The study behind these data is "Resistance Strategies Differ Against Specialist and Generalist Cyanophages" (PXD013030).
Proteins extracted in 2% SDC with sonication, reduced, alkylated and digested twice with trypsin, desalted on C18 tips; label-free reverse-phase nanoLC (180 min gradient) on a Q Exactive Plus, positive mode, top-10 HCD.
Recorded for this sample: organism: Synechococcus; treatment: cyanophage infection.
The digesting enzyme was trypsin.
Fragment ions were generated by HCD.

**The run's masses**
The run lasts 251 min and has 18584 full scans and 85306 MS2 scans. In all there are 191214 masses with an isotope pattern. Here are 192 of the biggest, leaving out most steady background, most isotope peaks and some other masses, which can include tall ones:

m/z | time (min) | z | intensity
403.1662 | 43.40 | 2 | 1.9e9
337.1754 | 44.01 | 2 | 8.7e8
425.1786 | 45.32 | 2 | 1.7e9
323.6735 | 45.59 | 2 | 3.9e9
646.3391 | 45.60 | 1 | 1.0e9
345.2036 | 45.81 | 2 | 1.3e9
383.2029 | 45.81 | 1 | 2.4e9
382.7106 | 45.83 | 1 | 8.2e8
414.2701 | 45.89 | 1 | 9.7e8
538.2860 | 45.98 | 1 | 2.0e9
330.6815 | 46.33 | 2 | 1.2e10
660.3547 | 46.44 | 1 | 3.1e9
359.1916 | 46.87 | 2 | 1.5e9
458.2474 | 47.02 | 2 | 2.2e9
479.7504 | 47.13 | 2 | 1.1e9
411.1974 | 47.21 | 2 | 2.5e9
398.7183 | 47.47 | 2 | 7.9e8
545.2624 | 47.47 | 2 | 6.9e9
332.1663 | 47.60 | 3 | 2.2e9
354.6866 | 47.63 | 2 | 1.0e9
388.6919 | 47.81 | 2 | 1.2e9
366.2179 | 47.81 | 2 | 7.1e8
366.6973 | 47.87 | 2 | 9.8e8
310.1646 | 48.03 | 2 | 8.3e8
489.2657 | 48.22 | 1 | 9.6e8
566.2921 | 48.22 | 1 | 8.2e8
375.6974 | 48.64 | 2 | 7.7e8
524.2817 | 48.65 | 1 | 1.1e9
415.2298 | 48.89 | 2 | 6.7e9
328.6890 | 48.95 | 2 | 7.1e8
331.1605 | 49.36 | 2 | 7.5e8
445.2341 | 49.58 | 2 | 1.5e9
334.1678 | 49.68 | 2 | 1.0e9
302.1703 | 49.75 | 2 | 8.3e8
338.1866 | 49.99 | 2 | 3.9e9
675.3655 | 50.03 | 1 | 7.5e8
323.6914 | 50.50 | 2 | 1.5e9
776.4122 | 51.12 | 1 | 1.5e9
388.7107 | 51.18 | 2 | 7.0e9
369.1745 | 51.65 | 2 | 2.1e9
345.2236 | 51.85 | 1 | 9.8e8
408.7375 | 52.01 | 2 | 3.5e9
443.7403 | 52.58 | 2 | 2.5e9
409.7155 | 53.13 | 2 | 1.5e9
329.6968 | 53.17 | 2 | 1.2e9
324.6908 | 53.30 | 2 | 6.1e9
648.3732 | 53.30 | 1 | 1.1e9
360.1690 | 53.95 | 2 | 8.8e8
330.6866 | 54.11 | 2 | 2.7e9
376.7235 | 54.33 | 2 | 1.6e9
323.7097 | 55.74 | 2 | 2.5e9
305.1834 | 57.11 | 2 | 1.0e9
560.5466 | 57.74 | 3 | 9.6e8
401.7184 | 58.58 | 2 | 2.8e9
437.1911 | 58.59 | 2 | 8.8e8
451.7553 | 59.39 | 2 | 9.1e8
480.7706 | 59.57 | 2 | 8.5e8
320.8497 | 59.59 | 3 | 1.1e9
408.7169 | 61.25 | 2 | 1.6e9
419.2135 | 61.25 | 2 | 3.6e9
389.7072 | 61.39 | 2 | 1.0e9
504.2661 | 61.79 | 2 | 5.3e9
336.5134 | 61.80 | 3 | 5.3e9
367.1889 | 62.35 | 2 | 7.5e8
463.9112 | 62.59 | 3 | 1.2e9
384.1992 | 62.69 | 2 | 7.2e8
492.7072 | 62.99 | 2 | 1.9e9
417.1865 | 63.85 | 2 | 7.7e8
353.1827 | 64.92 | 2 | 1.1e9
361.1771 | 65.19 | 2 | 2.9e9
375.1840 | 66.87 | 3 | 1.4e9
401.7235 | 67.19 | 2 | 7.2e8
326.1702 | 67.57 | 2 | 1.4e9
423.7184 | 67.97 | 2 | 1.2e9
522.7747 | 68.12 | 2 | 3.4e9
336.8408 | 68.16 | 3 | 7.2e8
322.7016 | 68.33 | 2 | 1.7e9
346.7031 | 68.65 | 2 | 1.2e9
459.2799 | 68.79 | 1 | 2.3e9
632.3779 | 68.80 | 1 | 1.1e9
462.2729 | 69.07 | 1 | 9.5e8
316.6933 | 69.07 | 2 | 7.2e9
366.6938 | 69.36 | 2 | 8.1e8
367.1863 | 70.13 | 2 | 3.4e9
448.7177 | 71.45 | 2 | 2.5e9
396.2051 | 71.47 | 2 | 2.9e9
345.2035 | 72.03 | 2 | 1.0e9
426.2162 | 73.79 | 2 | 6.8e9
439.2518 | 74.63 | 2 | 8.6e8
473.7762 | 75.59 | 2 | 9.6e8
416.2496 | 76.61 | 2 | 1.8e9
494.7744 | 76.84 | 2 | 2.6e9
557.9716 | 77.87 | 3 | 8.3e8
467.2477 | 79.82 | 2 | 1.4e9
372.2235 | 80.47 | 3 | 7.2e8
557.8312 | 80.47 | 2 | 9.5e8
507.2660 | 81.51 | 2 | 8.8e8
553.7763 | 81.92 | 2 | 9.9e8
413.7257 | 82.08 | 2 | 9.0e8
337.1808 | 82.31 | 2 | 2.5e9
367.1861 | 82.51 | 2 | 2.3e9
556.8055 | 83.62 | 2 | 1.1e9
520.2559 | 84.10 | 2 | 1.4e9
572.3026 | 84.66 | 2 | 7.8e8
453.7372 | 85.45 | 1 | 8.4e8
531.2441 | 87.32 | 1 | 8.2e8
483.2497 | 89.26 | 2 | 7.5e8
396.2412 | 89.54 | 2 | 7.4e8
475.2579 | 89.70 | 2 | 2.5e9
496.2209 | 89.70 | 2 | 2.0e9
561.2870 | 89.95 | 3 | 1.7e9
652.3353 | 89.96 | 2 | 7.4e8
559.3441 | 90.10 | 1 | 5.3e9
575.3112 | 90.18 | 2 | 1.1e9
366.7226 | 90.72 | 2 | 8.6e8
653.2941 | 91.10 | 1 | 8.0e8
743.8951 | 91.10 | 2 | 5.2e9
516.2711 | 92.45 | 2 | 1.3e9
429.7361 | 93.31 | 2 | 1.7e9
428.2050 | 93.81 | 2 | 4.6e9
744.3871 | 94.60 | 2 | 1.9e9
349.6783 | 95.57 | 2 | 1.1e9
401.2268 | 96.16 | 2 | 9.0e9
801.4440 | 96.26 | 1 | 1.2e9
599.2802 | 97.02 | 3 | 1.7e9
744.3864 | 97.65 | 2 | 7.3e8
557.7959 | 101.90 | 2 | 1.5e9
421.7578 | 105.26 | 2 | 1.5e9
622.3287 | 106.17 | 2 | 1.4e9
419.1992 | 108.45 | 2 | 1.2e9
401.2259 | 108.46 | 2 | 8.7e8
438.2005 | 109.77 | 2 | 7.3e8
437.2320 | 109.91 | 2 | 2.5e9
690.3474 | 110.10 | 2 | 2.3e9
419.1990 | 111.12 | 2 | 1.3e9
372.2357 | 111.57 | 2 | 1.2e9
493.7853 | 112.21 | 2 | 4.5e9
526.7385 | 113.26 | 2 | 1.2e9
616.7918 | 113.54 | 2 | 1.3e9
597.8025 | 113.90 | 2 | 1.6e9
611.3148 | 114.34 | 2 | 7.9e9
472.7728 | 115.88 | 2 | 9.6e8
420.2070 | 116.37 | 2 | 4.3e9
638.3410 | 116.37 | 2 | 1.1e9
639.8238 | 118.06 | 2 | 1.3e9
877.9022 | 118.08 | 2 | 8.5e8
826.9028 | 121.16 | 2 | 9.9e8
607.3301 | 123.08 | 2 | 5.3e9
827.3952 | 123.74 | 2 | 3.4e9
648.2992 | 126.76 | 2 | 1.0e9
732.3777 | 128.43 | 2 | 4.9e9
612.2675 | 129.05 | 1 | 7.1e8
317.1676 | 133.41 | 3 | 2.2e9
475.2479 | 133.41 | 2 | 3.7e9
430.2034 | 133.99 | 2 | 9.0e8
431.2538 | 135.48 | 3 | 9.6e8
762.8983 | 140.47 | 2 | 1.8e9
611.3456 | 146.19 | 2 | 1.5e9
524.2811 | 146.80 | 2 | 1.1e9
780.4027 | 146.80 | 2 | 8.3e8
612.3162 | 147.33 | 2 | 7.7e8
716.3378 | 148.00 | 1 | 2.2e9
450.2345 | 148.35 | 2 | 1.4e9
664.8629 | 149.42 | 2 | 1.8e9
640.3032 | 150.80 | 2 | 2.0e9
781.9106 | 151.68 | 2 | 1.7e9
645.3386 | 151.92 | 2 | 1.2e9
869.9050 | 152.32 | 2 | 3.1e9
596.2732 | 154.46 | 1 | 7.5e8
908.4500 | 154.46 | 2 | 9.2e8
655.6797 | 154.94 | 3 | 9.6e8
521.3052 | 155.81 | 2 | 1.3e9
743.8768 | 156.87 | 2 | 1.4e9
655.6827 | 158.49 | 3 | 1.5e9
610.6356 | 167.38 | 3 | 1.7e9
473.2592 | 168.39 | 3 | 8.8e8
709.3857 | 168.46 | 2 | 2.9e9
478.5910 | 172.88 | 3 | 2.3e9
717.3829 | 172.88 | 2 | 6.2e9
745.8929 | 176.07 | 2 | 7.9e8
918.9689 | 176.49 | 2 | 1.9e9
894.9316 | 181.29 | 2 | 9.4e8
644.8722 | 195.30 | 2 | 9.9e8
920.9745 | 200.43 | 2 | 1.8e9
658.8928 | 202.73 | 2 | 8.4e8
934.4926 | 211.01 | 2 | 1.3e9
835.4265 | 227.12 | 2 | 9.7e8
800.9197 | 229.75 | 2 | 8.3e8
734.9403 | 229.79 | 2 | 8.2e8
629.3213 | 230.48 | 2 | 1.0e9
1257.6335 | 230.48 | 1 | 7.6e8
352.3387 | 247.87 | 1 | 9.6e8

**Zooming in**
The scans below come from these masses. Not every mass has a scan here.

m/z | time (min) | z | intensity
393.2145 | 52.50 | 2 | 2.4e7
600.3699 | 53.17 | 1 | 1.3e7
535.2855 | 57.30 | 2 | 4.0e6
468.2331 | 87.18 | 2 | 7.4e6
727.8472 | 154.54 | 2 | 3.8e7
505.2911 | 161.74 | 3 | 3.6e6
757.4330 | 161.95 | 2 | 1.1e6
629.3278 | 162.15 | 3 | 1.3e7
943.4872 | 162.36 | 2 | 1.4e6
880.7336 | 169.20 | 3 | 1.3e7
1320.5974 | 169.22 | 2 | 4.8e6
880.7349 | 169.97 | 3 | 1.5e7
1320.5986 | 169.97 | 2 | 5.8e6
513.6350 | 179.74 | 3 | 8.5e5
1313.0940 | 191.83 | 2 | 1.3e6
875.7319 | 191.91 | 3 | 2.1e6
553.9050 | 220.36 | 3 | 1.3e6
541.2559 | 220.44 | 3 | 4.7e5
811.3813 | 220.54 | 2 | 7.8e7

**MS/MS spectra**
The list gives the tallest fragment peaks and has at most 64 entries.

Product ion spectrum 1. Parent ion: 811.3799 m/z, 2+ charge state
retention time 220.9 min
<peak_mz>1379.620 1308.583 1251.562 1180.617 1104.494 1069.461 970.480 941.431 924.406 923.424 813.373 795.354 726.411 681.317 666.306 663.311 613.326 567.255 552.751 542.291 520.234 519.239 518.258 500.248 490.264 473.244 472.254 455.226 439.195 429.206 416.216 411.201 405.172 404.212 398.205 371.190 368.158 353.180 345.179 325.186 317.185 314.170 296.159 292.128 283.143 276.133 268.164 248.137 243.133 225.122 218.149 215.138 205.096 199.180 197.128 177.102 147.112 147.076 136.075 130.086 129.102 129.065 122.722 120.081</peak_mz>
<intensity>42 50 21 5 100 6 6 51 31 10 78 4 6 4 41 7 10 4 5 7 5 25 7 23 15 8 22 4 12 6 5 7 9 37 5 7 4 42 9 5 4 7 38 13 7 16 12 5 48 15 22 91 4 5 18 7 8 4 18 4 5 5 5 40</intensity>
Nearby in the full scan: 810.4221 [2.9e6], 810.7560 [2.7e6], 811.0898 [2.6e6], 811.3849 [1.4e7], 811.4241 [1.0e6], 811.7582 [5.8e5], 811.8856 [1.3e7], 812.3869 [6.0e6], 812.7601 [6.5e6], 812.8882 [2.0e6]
Matched peaks:
147.112 y(1) +K
218.149 y(2) +A
404.212 y(4) +GE
519.239 y(5) +D
666.306 y(6) +F
813.373 y(7) +F
941.431 y(8) +Q
1104.494 y(9) +Y
552.751 y(9)++
1251.562 y(10) +F
1308.583 y(11) +G
1379.620 y(12) +A
243.133 b(2) +EL
314.170 b(3) +A
371.190 b(4) +G
518.258 b(5) +F
681.317 b(6) +Y
129.102 y(1)-H2O
130.086 y(1)-NH3
923.424 y(8)-H2O
924.406 y(8)-NH3
225.122 b(2)-H2O
296.159 b(3)-H2O
353.180 b(4)-H2O
500.248 b(5)-H2O
663.311 b(6)-H2O
215.138 a(2)
490.264 a(5)
129.065 int(AG)
177.102 int(GF-CO)
205.096 int(GF)
248.137 int(QF-CO)
276.133 int(QF)
292.128 int(YQ)
368.158 int(GFY)
439.195 int(FYQ)
120.081 F immonium
136.075 Y immonium
ID: ELAGFYQFFDGEAK, probability 99%

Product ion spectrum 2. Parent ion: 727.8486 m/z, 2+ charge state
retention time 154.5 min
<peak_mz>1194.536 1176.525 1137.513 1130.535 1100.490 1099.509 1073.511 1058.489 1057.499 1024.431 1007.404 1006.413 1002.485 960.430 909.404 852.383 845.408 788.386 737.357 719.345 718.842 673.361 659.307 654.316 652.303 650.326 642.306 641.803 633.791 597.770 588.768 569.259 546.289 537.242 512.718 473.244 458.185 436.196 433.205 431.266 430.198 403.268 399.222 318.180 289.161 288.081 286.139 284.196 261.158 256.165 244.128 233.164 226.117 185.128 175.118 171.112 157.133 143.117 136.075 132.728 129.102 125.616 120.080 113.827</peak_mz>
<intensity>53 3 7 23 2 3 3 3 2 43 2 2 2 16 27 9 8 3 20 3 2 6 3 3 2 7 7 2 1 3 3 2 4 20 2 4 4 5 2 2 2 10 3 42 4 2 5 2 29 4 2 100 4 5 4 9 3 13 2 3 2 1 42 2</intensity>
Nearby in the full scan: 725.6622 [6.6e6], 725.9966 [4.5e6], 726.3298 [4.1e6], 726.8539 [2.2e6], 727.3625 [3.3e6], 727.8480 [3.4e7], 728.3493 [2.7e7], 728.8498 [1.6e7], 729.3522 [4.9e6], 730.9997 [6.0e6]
Matched peaks: no assignments
ID: no peptide assigned

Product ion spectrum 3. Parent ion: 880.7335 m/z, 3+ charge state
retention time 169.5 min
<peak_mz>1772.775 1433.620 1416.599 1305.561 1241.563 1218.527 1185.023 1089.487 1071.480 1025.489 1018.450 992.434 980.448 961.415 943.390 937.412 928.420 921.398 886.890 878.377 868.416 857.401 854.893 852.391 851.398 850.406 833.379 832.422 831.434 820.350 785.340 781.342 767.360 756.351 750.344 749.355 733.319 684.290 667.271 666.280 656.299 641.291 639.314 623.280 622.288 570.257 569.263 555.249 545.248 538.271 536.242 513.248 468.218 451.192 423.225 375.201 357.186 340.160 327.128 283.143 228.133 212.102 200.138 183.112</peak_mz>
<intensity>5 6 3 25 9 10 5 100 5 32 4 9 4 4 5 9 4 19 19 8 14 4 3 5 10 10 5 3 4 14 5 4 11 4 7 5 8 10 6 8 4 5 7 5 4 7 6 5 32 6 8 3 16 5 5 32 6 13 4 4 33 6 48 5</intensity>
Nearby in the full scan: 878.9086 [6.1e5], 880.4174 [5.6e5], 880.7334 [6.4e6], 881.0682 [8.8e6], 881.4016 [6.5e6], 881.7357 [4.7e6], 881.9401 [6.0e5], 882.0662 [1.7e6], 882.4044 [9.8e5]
Matched peaks:
423.225 y(3) +FEK
570.257 y(4) +M[Oxidation]
733.319 y(5) +Y
820.350 y(6) +S
921.398 y(7) +T
992.434 y(8) +A
1089.487 y(9) +P
545.248 y(9)++
1218.527 y(10) +E
1305.561 y(11) +S
1433.620 y(12) +Q
781.342 y(13)++ +Q
1772.775 y(15) +PN
886.890 y(15)++
937.412 y(16)++ +T
228.133 b(2) +NI
375.201 b(3) +F
639.314 b(5) +YT
868.416 b(8) +GAT
756.351 y(6)-CH4SO
857.401 y(7)-CH4SO
1025.489 y(9)-CH4SO
1071.480 y(9)-H2O
513.248 y(9)-CH4SO++
536.242 y(9)-H2O++
1241.563 y(11)-CH4SO
1416.599 y(12)-NH3
854.893 y(15)-CH4SO++
878.377 y(15)-NH3++
357.186 b(3)-H2O
622.288 b(5)-NH3
749.355 b(7)-H2O
750.344 b(7)-NH3
850.406 b(8)-H2O
851.398 b(8)-NH3
200.138 a(2)
212.102 int(PN)
340.160 int(PNQ)
468.218 int(PNQQ)
555.249 int(PNQQS)
667.271 int(PATSYM[Oxidation])
684.290 int(PNQQSE)
ID: NIFYTGATPNQQSEPATSYM[Oxidation]FEK, probability 99%

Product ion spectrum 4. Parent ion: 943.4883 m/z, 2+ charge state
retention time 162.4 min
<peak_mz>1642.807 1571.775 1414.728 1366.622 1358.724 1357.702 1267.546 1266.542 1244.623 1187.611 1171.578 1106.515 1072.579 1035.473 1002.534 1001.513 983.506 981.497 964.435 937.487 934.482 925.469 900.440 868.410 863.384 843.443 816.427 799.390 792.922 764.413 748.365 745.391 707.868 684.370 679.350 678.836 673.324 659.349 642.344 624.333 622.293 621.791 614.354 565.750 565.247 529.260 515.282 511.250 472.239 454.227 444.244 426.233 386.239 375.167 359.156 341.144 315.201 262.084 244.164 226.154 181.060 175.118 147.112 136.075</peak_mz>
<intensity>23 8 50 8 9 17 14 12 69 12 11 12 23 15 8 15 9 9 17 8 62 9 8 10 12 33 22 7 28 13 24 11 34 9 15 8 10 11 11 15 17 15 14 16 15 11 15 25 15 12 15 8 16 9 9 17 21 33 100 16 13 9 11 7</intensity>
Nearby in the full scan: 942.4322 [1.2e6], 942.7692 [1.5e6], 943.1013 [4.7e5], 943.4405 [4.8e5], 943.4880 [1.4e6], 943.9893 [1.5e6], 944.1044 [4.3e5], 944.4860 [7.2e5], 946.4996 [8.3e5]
Matched peaks:
147.112 y(1) +K
244.164 y(2) +P
315.201 y(3) +A
386.239 y(4) +A
515.282 y(5) +E
614.354 y(6) +V
745.391 y(7) +M
816.427 y(8) +A
1072.579 y(10) +AK[Carbamidomethyl]
1187.611 y(11) +D
1244.623 y(12) +G
1357.702 y(13) +L
1414.728 y(14) +G
707.868 y(14)++
764.413 y(15)++ +L
792.922 y(16)++ +G
843.443 y(17)++ +T
359.156 b(4)
472.239 b(5) +L
529.260 b(6) +G
642.344 b(7) +L
1571.775 b(16)
1642.807 b(17) +A
226.154 y(2)-H2O
341.144 b(4)-H2O
454.227 b(5)-H2O
511.250 b(6)-H2O
624.333 b(7)-H2O
444.244 a(5)
934.482 prec-H2O++
ID: EATGLGLGDAK[Carbamidomethyl]AMVEAAPK, probability 75%

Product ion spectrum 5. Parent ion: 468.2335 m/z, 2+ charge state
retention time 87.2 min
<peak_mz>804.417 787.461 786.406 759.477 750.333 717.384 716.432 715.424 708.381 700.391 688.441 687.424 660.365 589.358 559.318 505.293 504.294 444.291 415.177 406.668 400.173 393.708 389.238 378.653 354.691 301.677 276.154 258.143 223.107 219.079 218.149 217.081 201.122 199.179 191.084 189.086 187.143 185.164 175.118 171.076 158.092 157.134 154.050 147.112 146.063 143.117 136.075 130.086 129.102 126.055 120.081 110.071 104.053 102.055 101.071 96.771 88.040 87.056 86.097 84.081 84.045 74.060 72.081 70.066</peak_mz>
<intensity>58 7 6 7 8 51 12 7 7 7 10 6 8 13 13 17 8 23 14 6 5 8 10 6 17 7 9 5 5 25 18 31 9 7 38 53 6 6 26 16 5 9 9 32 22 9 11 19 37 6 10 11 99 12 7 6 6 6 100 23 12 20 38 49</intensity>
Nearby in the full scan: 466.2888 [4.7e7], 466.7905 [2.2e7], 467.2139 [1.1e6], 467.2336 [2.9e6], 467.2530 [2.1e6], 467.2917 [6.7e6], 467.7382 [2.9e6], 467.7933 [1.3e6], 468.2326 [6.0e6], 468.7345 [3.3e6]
Matched peaks:
175.118 y(1) +R
444.291 y(4) +GLV
559.318 y(5) +D
660.365 y(6) +T
717.384 y(7) +G
804.417 y(8) +S
219.079 b(2) +MS
158.092 y(1)-NH3
786.406 y(8)-H2O
393.708 y(8)-H2O++
191.084 a(2)
189.086 int(TD-CO)
217.081 int(TD)
72.081 V immonium
74.060 T immonium
86.097 L/I immonium
88.040 D immonium
104.053 M immonium
ID: MSGTDGLVR, probability 99%

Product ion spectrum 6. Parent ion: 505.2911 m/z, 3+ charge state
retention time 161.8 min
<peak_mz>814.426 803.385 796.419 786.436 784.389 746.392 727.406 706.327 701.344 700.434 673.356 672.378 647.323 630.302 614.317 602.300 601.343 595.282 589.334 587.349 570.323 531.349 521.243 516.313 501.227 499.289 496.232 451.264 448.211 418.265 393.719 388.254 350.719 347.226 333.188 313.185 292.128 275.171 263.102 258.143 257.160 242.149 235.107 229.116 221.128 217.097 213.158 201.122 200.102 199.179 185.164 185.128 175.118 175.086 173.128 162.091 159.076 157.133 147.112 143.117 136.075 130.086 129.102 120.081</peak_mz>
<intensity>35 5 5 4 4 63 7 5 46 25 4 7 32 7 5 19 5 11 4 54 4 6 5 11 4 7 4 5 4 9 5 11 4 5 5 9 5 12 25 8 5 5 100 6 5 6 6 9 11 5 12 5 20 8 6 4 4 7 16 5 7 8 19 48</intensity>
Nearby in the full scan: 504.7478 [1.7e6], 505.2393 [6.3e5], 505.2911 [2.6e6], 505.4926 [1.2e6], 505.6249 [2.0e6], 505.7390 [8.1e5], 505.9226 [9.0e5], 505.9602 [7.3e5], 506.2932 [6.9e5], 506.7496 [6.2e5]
Matched peaks:
147.112 y(1) +K
275.171 y(2) +Q
388.254 y(3) +L
516.313 y(4) +Q
587.349 y(5) +A
700.434 y(6) +I
350.719 y(6)++
201.122 b(2) +LS
258.143 b(5)++ +DKA
630.302 b(6) +D
701.344 b(7) +A
814.426 b(8) +L
129.102 y(1)-H2O
130.086 y(1)-NH3
257.160 y(2)-H2O
570.323 y(5)-NH3
796.419 b(8)-H2O
173.128 a(2)
786.436 a(8)
499.289 prec-H2O+++
313.185 int(IAQ)
ID: LSDKADALIAQLQK, probability 99%

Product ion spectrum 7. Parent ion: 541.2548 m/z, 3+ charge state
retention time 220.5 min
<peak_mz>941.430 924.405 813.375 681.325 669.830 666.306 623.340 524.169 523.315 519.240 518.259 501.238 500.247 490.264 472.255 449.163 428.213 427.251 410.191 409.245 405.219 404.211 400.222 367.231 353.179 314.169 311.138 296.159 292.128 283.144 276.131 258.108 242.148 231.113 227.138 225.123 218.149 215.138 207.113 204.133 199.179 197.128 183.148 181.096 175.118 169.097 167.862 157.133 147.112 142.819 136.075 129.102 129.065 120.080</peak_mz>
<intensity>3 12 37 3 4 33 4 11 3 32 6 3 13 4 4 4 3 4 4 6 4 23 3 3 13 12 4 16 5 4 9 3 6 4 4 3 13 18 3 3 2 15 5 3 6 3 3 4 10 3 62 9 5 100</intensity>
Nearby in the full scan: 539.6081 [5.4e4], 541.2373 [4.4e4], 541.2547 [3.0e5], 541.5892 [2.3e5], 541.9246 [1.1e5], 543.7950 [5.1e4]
Same neutral mass as scan 1, in a different charge state and at about the same time. Shared peaks include that scan's b(6), y(1), y(2), y(4), y(5), y(6), y(7) and y(8).
Matched peaks:
147.112 y(1) +K
218.149 y(2) +A
404.211 y(4) +GE
519.240 y(5) +D
666.306 y(6) +F
813.375 y(7) +F
941.430 y(8) +Q
314.169 b(3) +ELA
518.259 b(5) +GF
681.325 b(6) +Y
129.102 y(1)-H2O
924.405 y(8)-NH3
225.123 b(2)-H2O
296.159 b(3)-H2O
353.179 b(4)-H2O
500.247 b(5)-H2O
215.138 a(2)
490.264 a(5)
129.065 int(AG)
242.148 int(LAG)
258.108 int(GEA)
276.131 int(QF)
283.144 int(FY-CO)
292.128 int(YQ)
311.138 int(FY)
449.163 int(FDGE)
120.080 F immonium
136.075 Y immonium
ID: ELAGFYQFFDGEAK, probability 99%

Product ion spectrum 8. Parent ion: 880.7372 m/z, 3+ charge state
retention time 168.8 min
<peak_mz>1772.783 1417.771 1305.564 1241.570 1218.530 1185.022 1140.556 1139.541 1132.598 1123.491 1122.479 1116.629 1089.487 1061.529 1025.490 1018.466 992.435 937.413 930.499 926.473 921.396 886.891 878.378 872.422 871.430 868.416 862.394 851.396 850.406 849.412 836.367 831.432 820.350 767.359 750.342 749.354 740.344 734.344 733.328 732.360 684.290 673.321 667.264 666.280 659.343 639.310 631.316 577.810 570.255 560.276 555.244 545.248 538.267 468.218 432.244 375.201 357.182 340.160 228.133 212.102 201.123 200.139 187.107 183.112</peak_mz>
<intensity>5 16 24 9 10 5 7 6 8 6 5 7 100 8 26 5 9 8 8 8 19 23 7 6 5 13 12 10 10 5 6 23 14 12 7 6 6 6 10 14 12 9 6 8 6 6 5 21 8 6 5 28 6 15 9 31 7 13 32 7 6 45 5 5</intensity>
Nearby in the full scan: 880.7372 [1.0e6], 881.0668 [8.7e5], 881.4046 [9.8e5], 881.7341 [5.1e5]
The same precursor as scan 3. Shared peaks include scan 3's y(8), y(9), y(9)++, y(10), y(11), y(15), y(15)++ and y(16)++.
Matched peaks:
570.255 y(4)
733.328 y(5) +Y
820.350 y(6) +S
921.396 y(7) +T
992.435 y(8) +A
1089.487 y(9) +P
545.248 y(9)++
1218.530 y(10) +E
1305.564 y(11) +S
1772.783 y(15)
886.891 y(15)++
937.413 y(16)++ +T
228.133 b(2) +NI
375.201 b(3) +F
538.267 b(4) +Y
639.310 b(5) +T
868.416 b(8) +GAT
1025.490 y(9)-CH4SO
1241.570 y(11)-CH4SO
878.378 y(15)-NH3++
749.354 b(7)-H2O
750.342 b(7)-NH3
850.406 b(8)-H2O
851.396 b(8)-NH3
200.139 a(2)
212.102 int(PN)
340.160 int(PNQ)
468.218 int(PNQQ)
684.290 int(PNQQSE)
ID: NIFYTGATPNQQSEPATSYM[Oxidation]FEK, probability 99%

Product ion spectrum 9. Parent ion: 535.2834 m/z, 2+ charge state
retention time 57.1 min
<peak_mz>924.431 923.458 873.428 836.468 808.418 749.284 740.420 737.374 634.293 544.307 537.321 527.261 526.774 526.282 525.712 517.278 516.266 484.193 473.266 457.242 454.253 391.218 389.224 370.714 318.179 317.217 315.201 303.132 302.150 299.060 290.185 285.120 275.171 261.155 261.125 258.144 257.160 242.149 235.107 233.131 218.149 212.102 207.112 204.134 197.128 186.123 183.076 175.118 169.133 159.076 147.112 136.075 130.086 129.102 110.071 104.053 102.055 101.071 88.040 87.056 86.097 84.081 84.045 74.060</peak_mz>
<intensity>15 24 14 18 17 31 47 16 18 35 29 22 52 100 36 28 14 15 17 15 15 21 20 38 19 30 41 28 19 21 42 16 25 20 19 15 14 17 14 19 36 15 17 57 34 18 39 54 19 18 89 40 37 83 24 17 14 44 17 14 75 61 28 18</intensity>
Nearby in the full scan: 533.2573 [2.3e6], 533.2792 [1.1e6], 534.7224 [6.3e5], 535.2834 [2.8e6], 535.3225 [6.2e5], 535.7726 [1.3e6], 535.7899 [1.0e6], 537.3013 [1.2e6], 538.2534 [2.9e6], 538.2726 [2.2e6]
Matched peaks:
147.112 y(1) +K
218.149 y(2) +A
315.201 y(3) +P
473.266 y(5) +SA
544.307 y(6) +A
740.420 y(8) +PV
370.714 y(8)++
923.458 b(11)
129.102 y(1)-H2O
130.086 y(1)-NH3
101.071 a(1)
526.282 prec-H2O++
526.774 prec-NH3++
258.144 int(VAS)
84.045 Q-NH3 immonium
84.081 K-NH3 immonium
ID: QGGSPVASAPAK, probability 99%

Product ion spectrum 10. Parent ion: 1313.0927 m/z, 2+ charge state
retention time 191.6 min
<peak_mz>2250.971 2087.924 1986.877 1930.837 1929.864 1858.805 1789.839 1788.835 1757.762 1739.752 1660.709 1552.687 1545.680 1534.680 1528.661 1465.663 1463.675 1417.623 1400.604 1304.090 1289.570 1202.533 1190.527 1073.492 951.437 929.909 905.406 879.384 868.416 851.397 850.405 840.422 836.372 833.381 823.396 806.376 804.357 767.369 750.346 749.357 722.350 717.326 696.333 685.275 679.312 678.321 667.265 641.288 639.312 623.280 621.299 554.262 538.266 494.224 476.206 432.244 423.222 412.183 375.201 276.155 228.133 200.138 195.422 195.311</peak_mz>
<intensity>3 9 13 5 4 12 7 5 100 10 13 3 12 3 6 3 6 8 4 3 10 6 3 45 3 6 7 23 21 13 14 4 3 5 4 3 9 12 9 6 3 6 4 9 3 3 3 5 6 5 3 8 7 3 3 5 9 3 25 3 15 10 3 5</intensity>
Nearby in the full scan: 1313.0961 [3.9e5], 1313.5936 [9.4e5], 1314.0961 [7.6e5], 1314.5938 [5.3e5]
Relative to scan 3, this peptide measures about 15.01 Da lighter. Shared peaks include that scan's b(2), b(3), b(5), b(8) and y(3). Shifted by that mass, divided by the ion's charge: that scan's y(15) to 1757.762, y(15)++ to 879.384, y(16)++ to 929.909.
Matched peaks:
276.155 y(2) +EK
423.222 y(3) +F
554.262 y(4) +M
717.326 y(5) +Y
804.357 y(6) +S
905.406 y(7) +T
1073.492 y(9) +PA
1202.533 y(10) +E
1289.570 y(11) +S
1417.623 y(12) +Q
1545.680 y(13) +Q
1660.709 y(14) +N[Deamidated]
1757.762 y(15) +P
879.384 y(15)++
1858.805 y(16) +T
929.909 y(16)++
1986.877 y(18) +GA
2087.924 y(19) +T
2250.971 y(20) +Y
228.133 b(2) +NI
375.201 b(3) +F
538.266 b(4) +Y
639.312 b(5) +T
696.333 b(6) +G
767.369 b(7) +A
868.416 b(8) +T
1552.687 b(14)
1400.604 y(12)-NH3
1528.661 y(13)-NH3
1739.752 y(15)-H2O
621.299 b(5)-H2O
678.321 b(6)-H2O
679.312 b(6)-NH3
749.357 b(7)-H2O
750.346 b(7)-NH3
850.405 b(8)-H2O
851.397 b(8)-NH3
1534.680 b(14)-H2O
200.138 a(2)
840.422 a(8)
1304.090 prec-H2O++
412.183 int(FYT)
685.275 int(PN[Deamidated]QQSE)
ID: NIFYTGATPN[Deamidated]QQSEPATSYMFEK, probability 98%

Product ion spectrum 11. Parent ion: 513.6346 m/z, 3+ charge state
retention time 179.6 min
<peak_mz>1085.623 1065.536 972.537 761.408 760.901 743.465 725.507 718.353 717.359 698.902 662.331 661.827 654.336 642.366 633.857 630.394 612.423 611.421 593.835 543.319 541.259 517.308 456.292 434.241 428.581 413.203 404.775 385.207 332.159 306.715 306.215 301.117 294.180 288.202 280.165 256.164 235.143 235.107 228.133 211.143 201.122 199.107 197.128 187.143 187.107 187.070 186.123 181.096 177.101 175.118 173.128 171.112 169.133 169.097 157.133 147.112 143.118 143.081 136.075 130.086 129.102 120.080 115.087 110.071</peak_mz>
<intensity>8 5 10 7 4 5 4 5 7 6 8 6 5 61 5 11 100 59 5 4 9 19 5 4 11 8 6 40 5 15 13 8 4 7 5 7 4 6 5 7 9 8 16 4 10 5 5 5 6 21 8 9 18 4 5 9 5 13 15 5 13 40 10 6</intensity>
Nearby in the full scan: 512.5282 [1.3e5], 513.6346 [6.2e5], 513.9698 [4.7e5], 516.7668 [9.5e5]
Matched peaks:
147.112 y(1) +K
517.308 y(5)
630.394 y(6) +I
743.465 y(7) +L
972.537 y(9) +ND
1085.623 y(10) +I
543.319 y(10)++
593.835 y(11)++ +T
642.366 y(12)++ +P
428.581 y(12)+++
698.902 y(13)++ +L
143.081 b(2) +AA
256.164 b(3) +L
129.102 y(1)-H2O
130.086 y(1)-NH3
201.122 y(2)-NH3
633.857 y(12)-NH3++
115.087 a(2)
541.259 int(PTIND)
ID: AALPTINDLIGK[Carbamidomethyl]GAK, probability 70%

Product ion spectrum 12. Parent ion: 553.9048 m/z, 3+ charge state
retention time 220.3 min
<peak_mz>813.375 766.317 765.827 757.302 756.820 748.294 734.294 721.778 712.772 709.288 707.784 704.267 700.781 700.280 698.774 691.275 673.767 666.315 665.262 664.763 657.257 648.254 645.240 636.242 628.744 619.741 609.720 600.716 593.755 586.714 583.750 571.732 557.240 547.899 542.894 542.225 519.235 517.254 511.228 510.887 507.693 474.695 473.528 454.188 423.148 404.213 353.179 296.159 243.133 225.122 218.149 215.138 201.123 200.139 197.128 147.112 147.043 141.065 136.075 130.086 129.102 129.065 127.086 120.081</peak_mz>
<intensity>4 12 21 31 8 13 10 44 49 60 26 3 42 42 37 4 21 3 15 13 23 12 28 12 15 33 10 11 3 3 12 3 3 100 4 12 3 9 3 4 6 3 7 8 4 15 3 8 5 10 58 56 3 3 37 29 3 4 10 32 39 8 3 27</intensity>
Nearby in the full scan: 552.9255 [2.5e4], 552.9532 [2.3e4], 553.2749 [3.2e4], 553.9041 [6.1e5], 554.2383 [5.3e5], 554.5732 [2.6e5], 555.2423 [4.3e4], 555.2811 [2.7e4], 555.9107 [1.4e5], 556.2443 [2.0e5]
Matched peaks: no assignments
ID: no confident match

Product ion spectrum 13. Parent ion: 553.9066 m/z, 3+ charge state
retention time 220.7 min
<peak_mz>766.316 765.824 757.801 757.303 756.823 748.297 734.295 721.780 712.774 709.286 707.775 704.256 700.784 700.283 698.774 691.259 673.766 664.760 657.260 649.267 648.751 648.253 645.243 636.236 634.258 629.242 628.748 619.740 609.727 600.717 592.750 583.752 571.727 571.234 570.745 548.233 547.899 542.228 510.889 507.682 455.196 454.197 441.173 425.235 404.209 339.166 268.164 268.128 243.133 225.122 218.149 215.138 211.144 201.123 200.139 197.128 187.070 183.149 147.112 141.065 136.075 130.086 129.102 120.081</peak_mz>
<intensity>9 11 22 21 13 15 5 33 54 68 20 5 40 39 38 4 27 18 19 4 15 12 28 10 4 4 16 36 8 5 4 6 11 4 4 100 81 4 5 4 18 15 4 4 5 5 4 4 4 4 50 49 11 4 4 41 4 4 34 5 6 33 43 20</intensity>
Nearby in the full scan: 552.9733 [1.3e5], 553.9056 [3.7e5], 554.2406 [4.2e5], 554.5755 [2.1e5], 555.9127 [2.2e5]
Against scan 1, the neutral mass is about 37.95 Da heavier. Recurring here: scan 1's b(2), y(1), y(2) and y(4). Moved by the same mass, divided by the ion's charge: scan 1's y(6) to 704.256, y(9)++ to 571.727.
Matched peaks:
147.112 y(1) +K
218.149 y(2) +A
404.209 y(4) +GE
704.256 y(6) +FD[Cation:K]
571.727 y(9)++ +YQF
673.766 y(11)++ +GF
709.286 y(12)++ +A
765.824 y(13)++ +L
510.889 y(13)+++
243.133 b(2) +EL
129.102 y(1)-H2O
130.086 y(1)-NH3
200.139 y(2)-H2O
201.123 y(2)-NH3
664.760 y(11)-H2O++
700.283 y(12)-H2O++
700.784 y(12)-NH3++
756.823 y(13)-H2O++
757.303 y(13)-NH3++
225.122 b(2)-H2O
215.138 a(2)
547.899 prec-H2O+++
548.233 prec-NH3+++
187.070 int(GE)
120.081 F immonium
136.075 Y immonium
757.801 y(13)-NH3++ iso1
ID: ELAGFYQFFDGEAK, carrying a potassium ion in place of a proton (+37.956 Da) at an undetermined site, probability 90%

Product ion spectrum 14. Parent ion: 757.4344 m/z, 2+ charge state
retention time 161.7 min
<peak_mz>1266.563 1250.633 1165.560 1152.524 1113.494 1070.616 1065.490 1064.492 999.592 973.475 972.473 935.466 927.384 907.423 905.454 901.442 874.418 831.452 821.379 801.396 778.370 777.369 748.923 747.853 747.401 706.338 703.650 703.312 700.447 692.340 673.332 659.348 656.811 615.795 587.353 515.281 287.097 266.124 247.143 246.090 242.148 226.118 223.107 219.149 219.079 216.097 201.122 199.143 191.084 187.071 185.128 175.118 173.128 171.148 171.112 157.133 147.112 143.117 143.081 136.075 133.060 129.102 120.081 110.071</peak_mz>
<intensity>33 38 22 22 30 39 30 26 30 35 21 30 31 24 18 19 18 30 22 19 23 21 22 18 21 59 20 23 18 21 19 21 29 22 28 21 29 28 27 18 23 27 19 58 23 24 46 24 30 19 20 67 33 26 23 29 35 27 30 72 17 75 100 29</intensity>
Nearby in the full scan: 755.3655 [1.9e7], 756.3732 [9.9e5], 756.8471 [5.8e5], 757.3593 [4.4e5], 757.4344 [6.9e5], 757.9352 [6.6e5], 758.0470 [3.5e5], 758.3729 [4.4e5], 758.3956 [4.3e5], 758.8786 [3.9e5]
The same neutral mass as scan 6, at another charge and at about the same time. Recurring here: that scan's b(2), y(1) and y(5).
Matched peaks:
147.112 y(1) +K
587.353 y(5)
999.592 y(9)
1070.616 y(10) +A
201.122 b(2) +LS
515.281 b(5) +DKA
129.102 y(1)-H2O
173.128 a(2)
748.923 prec-NH3++
ID: LSDKADALIAQLQK, probability 90%

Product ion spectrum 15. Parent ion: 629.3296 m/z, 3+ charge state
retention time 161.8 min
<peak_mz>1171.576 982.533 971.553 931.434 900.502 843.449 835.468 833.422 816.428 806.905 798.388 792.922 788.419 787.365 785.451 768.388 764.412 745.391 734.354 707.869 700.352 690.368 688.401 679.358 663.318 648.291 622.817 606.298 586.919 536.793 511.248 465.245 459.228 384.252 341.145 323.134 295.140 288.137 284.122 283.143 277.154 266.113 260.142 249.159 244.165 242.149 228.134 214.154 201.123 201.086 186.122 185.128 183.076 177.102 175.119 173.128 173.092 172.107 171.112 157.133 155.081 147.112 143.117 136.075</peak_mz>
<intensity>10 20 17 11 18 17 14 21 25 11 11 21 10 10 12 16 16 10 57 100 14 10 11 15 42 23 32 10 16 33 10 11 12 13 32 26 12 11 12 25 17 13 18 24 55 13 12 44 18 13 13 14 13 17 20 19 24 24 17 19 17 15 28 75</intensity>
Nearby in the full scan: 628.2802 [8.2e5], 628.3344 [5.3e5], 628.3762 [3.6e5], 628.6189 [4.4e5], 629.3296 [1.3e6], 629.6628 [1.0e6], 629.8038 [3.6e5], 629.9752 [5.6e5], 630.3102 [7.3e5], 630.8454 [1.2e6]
Matched peaks:
147.112 y(1) +K
244.165 y(2) +P
745.391 y(7)
816.428 y(8) +A
536.793 y(10)++ +AK[Carbamidomethyl]
622.817 y(12)++ +GD
679.358 y(13)++ +L
707.869 y(14)++ +G
764.412 y(15)++ +L
792.922 y(16)++ +G
843.449 y(17)++ +T
201.086 b(2) +EA
183.076 b(2)-H2O
284.122 b(3)-H2O
341.145 b(4)-H2O
511.248 b(6)-H2O
173.092 a(2)
228.134 int(GLG)
ID: EATGLGLGDAK[Carbamidomethyl]AMVEAAPK, probability 70%

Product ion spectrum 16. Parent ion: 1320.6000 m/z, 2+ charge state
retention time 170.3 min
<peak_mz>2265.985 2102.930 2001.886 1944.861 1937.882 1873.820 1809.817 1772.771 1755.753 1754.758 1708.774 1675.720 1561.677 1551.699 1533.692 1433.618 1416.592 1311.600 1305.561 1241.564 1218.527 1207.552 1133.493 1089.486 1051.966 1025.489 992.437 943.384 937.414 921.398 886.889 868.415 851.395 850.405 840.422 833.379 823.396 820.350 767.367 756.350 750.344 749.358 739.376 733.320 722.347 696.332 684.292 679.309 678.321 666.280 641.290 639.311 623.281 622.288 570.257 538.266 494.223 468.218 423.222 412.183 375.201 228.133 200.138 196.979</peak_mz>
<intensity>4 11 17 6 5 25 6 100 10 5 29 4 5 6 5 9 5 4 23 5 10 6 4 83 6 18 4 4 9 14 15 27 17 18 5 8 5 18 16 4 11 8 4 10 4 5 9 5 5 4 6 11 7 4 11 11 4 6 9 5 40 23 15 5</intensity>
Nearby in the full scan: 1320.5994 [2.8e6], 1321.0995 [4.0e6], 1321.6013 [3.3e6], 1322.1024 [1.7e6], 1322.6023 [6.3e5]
The same neutral mass as scan 8, in a different charge state. The peaks in common include that scan's y(7), y(8), y(9), y(10), y(11), y(15), y(15)++ and y(16)++.
Matched peaks:
423.222 y(3) +FEK
570.257 y(4) +M[Oxidation]
733.320 y(5) +Y
820.350 y(6) +S
921.398 y(7) +T
992.437 y(8) +A
1089.486 y(9) +P
1218.527 y(10) +E
1305.561 y(11) +S
1433.618 y(12) +Q
1561.677 y(13) +Q
1675.720 y(14) +N
1772.771 y(15) +P
886.889 y(15)++
1873.820 y(16) +T
937.414 y(16)++
1944.861 y(17) +A
2001.886 y(18) +G
2102.930 y(19) +T
1051.966 y(19)++
2265.985 y(20) +Y
1133.493 y(20)++
228.133 b(2) +NI
375.201 b(3) +F
538.266 b(4) +Y
639.311 b(5) +T
696.332 b(6) +G
767.367 b(7) +A
868.415 b(8) +T
1551.699 b(14)
756.350 y(6)-CH4SO
1025.489 y(9)-CH4SO
1241.564 y(11)-CH4SO
1416.592 y(12)-NH3
1708.774 y(15)-CH4SO
1754.758 y(15)-H2O
1755.753 y(15)-NH3
1809.817 y(16)-CH4SO
1937.882 y(18)-CH4SO
622.288 b(5)-NH3
678.321 b(6)-H2O
679.309 b(6)-NH3
749.358 b(7)-H2O
750.344 b(7)-NH3
850.405 b(8)-H2O
851.395 b(8)-NH3
1533.692 b(14)-H2O
200.138 a(2)
739.376 a(7)
840.422 a(8)
1311.600 prec-H2O++
412.183 int(FYT)
468.218 int(PNQQ)
684.292 int(PNQQSE)
ID: NIFYTGATPNQQSEPATSYM[Oxidation]FEK, probability 99%

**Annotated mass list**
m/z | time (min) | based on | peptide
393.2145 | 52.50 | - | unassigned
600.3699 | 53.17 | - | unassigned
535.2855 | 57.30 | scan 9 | QGGSPVASAPAK
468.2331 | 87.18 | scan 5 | MSGTDGLVR
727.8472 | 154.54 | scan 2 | unassigned
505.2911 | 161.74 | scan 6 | LSDKADALIAQLQK
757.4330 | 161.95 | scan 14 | LSDKADALIAQLQK
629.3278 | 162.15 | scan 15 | EATGLGLGDAK[Carbamidomethyl]AMVEAAPK (uncertain)
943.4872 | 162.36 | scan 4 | EATGLGLGDAK[Carbamidomethyl]AMVEAAPK (uncertain)
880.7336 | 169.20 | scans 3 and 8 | NIFYTGATPNQQSEPATSYM[Oxidation]FEK
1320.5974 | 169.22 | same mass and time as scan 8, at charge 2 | NIFYTGATPNQQSEPATSYM[Oxidation]FEK
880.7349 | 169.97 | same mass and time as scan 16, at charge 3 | NIFYTGATPNQQSEPATSYM[Oxidation]FEK
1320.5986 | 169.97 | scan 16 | NIFYTGATPNQQSEPATSYM[Oxidation]FEK
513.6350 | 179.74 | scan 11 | AALPTINDLIGK[Carbamidomethyl]GAK (uncertain)
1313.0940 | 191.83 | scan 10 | NIFYTGATPN[Deamidated]QQSEPATSYMFEK
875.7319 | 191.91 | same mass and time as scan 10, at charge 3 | NIFYTGATPN[Deamidated]QQSEPATSYMFEK
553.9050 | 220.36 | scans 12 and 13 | ELAGFYQFFDGEAK, carrying a potassium ion in place of a proton (+37.956 Da) at an undetermined site
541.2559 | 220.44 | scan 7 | ELAGFYQFFDGEAK
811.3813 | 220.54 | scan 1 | ELAGFYQFFDGEAK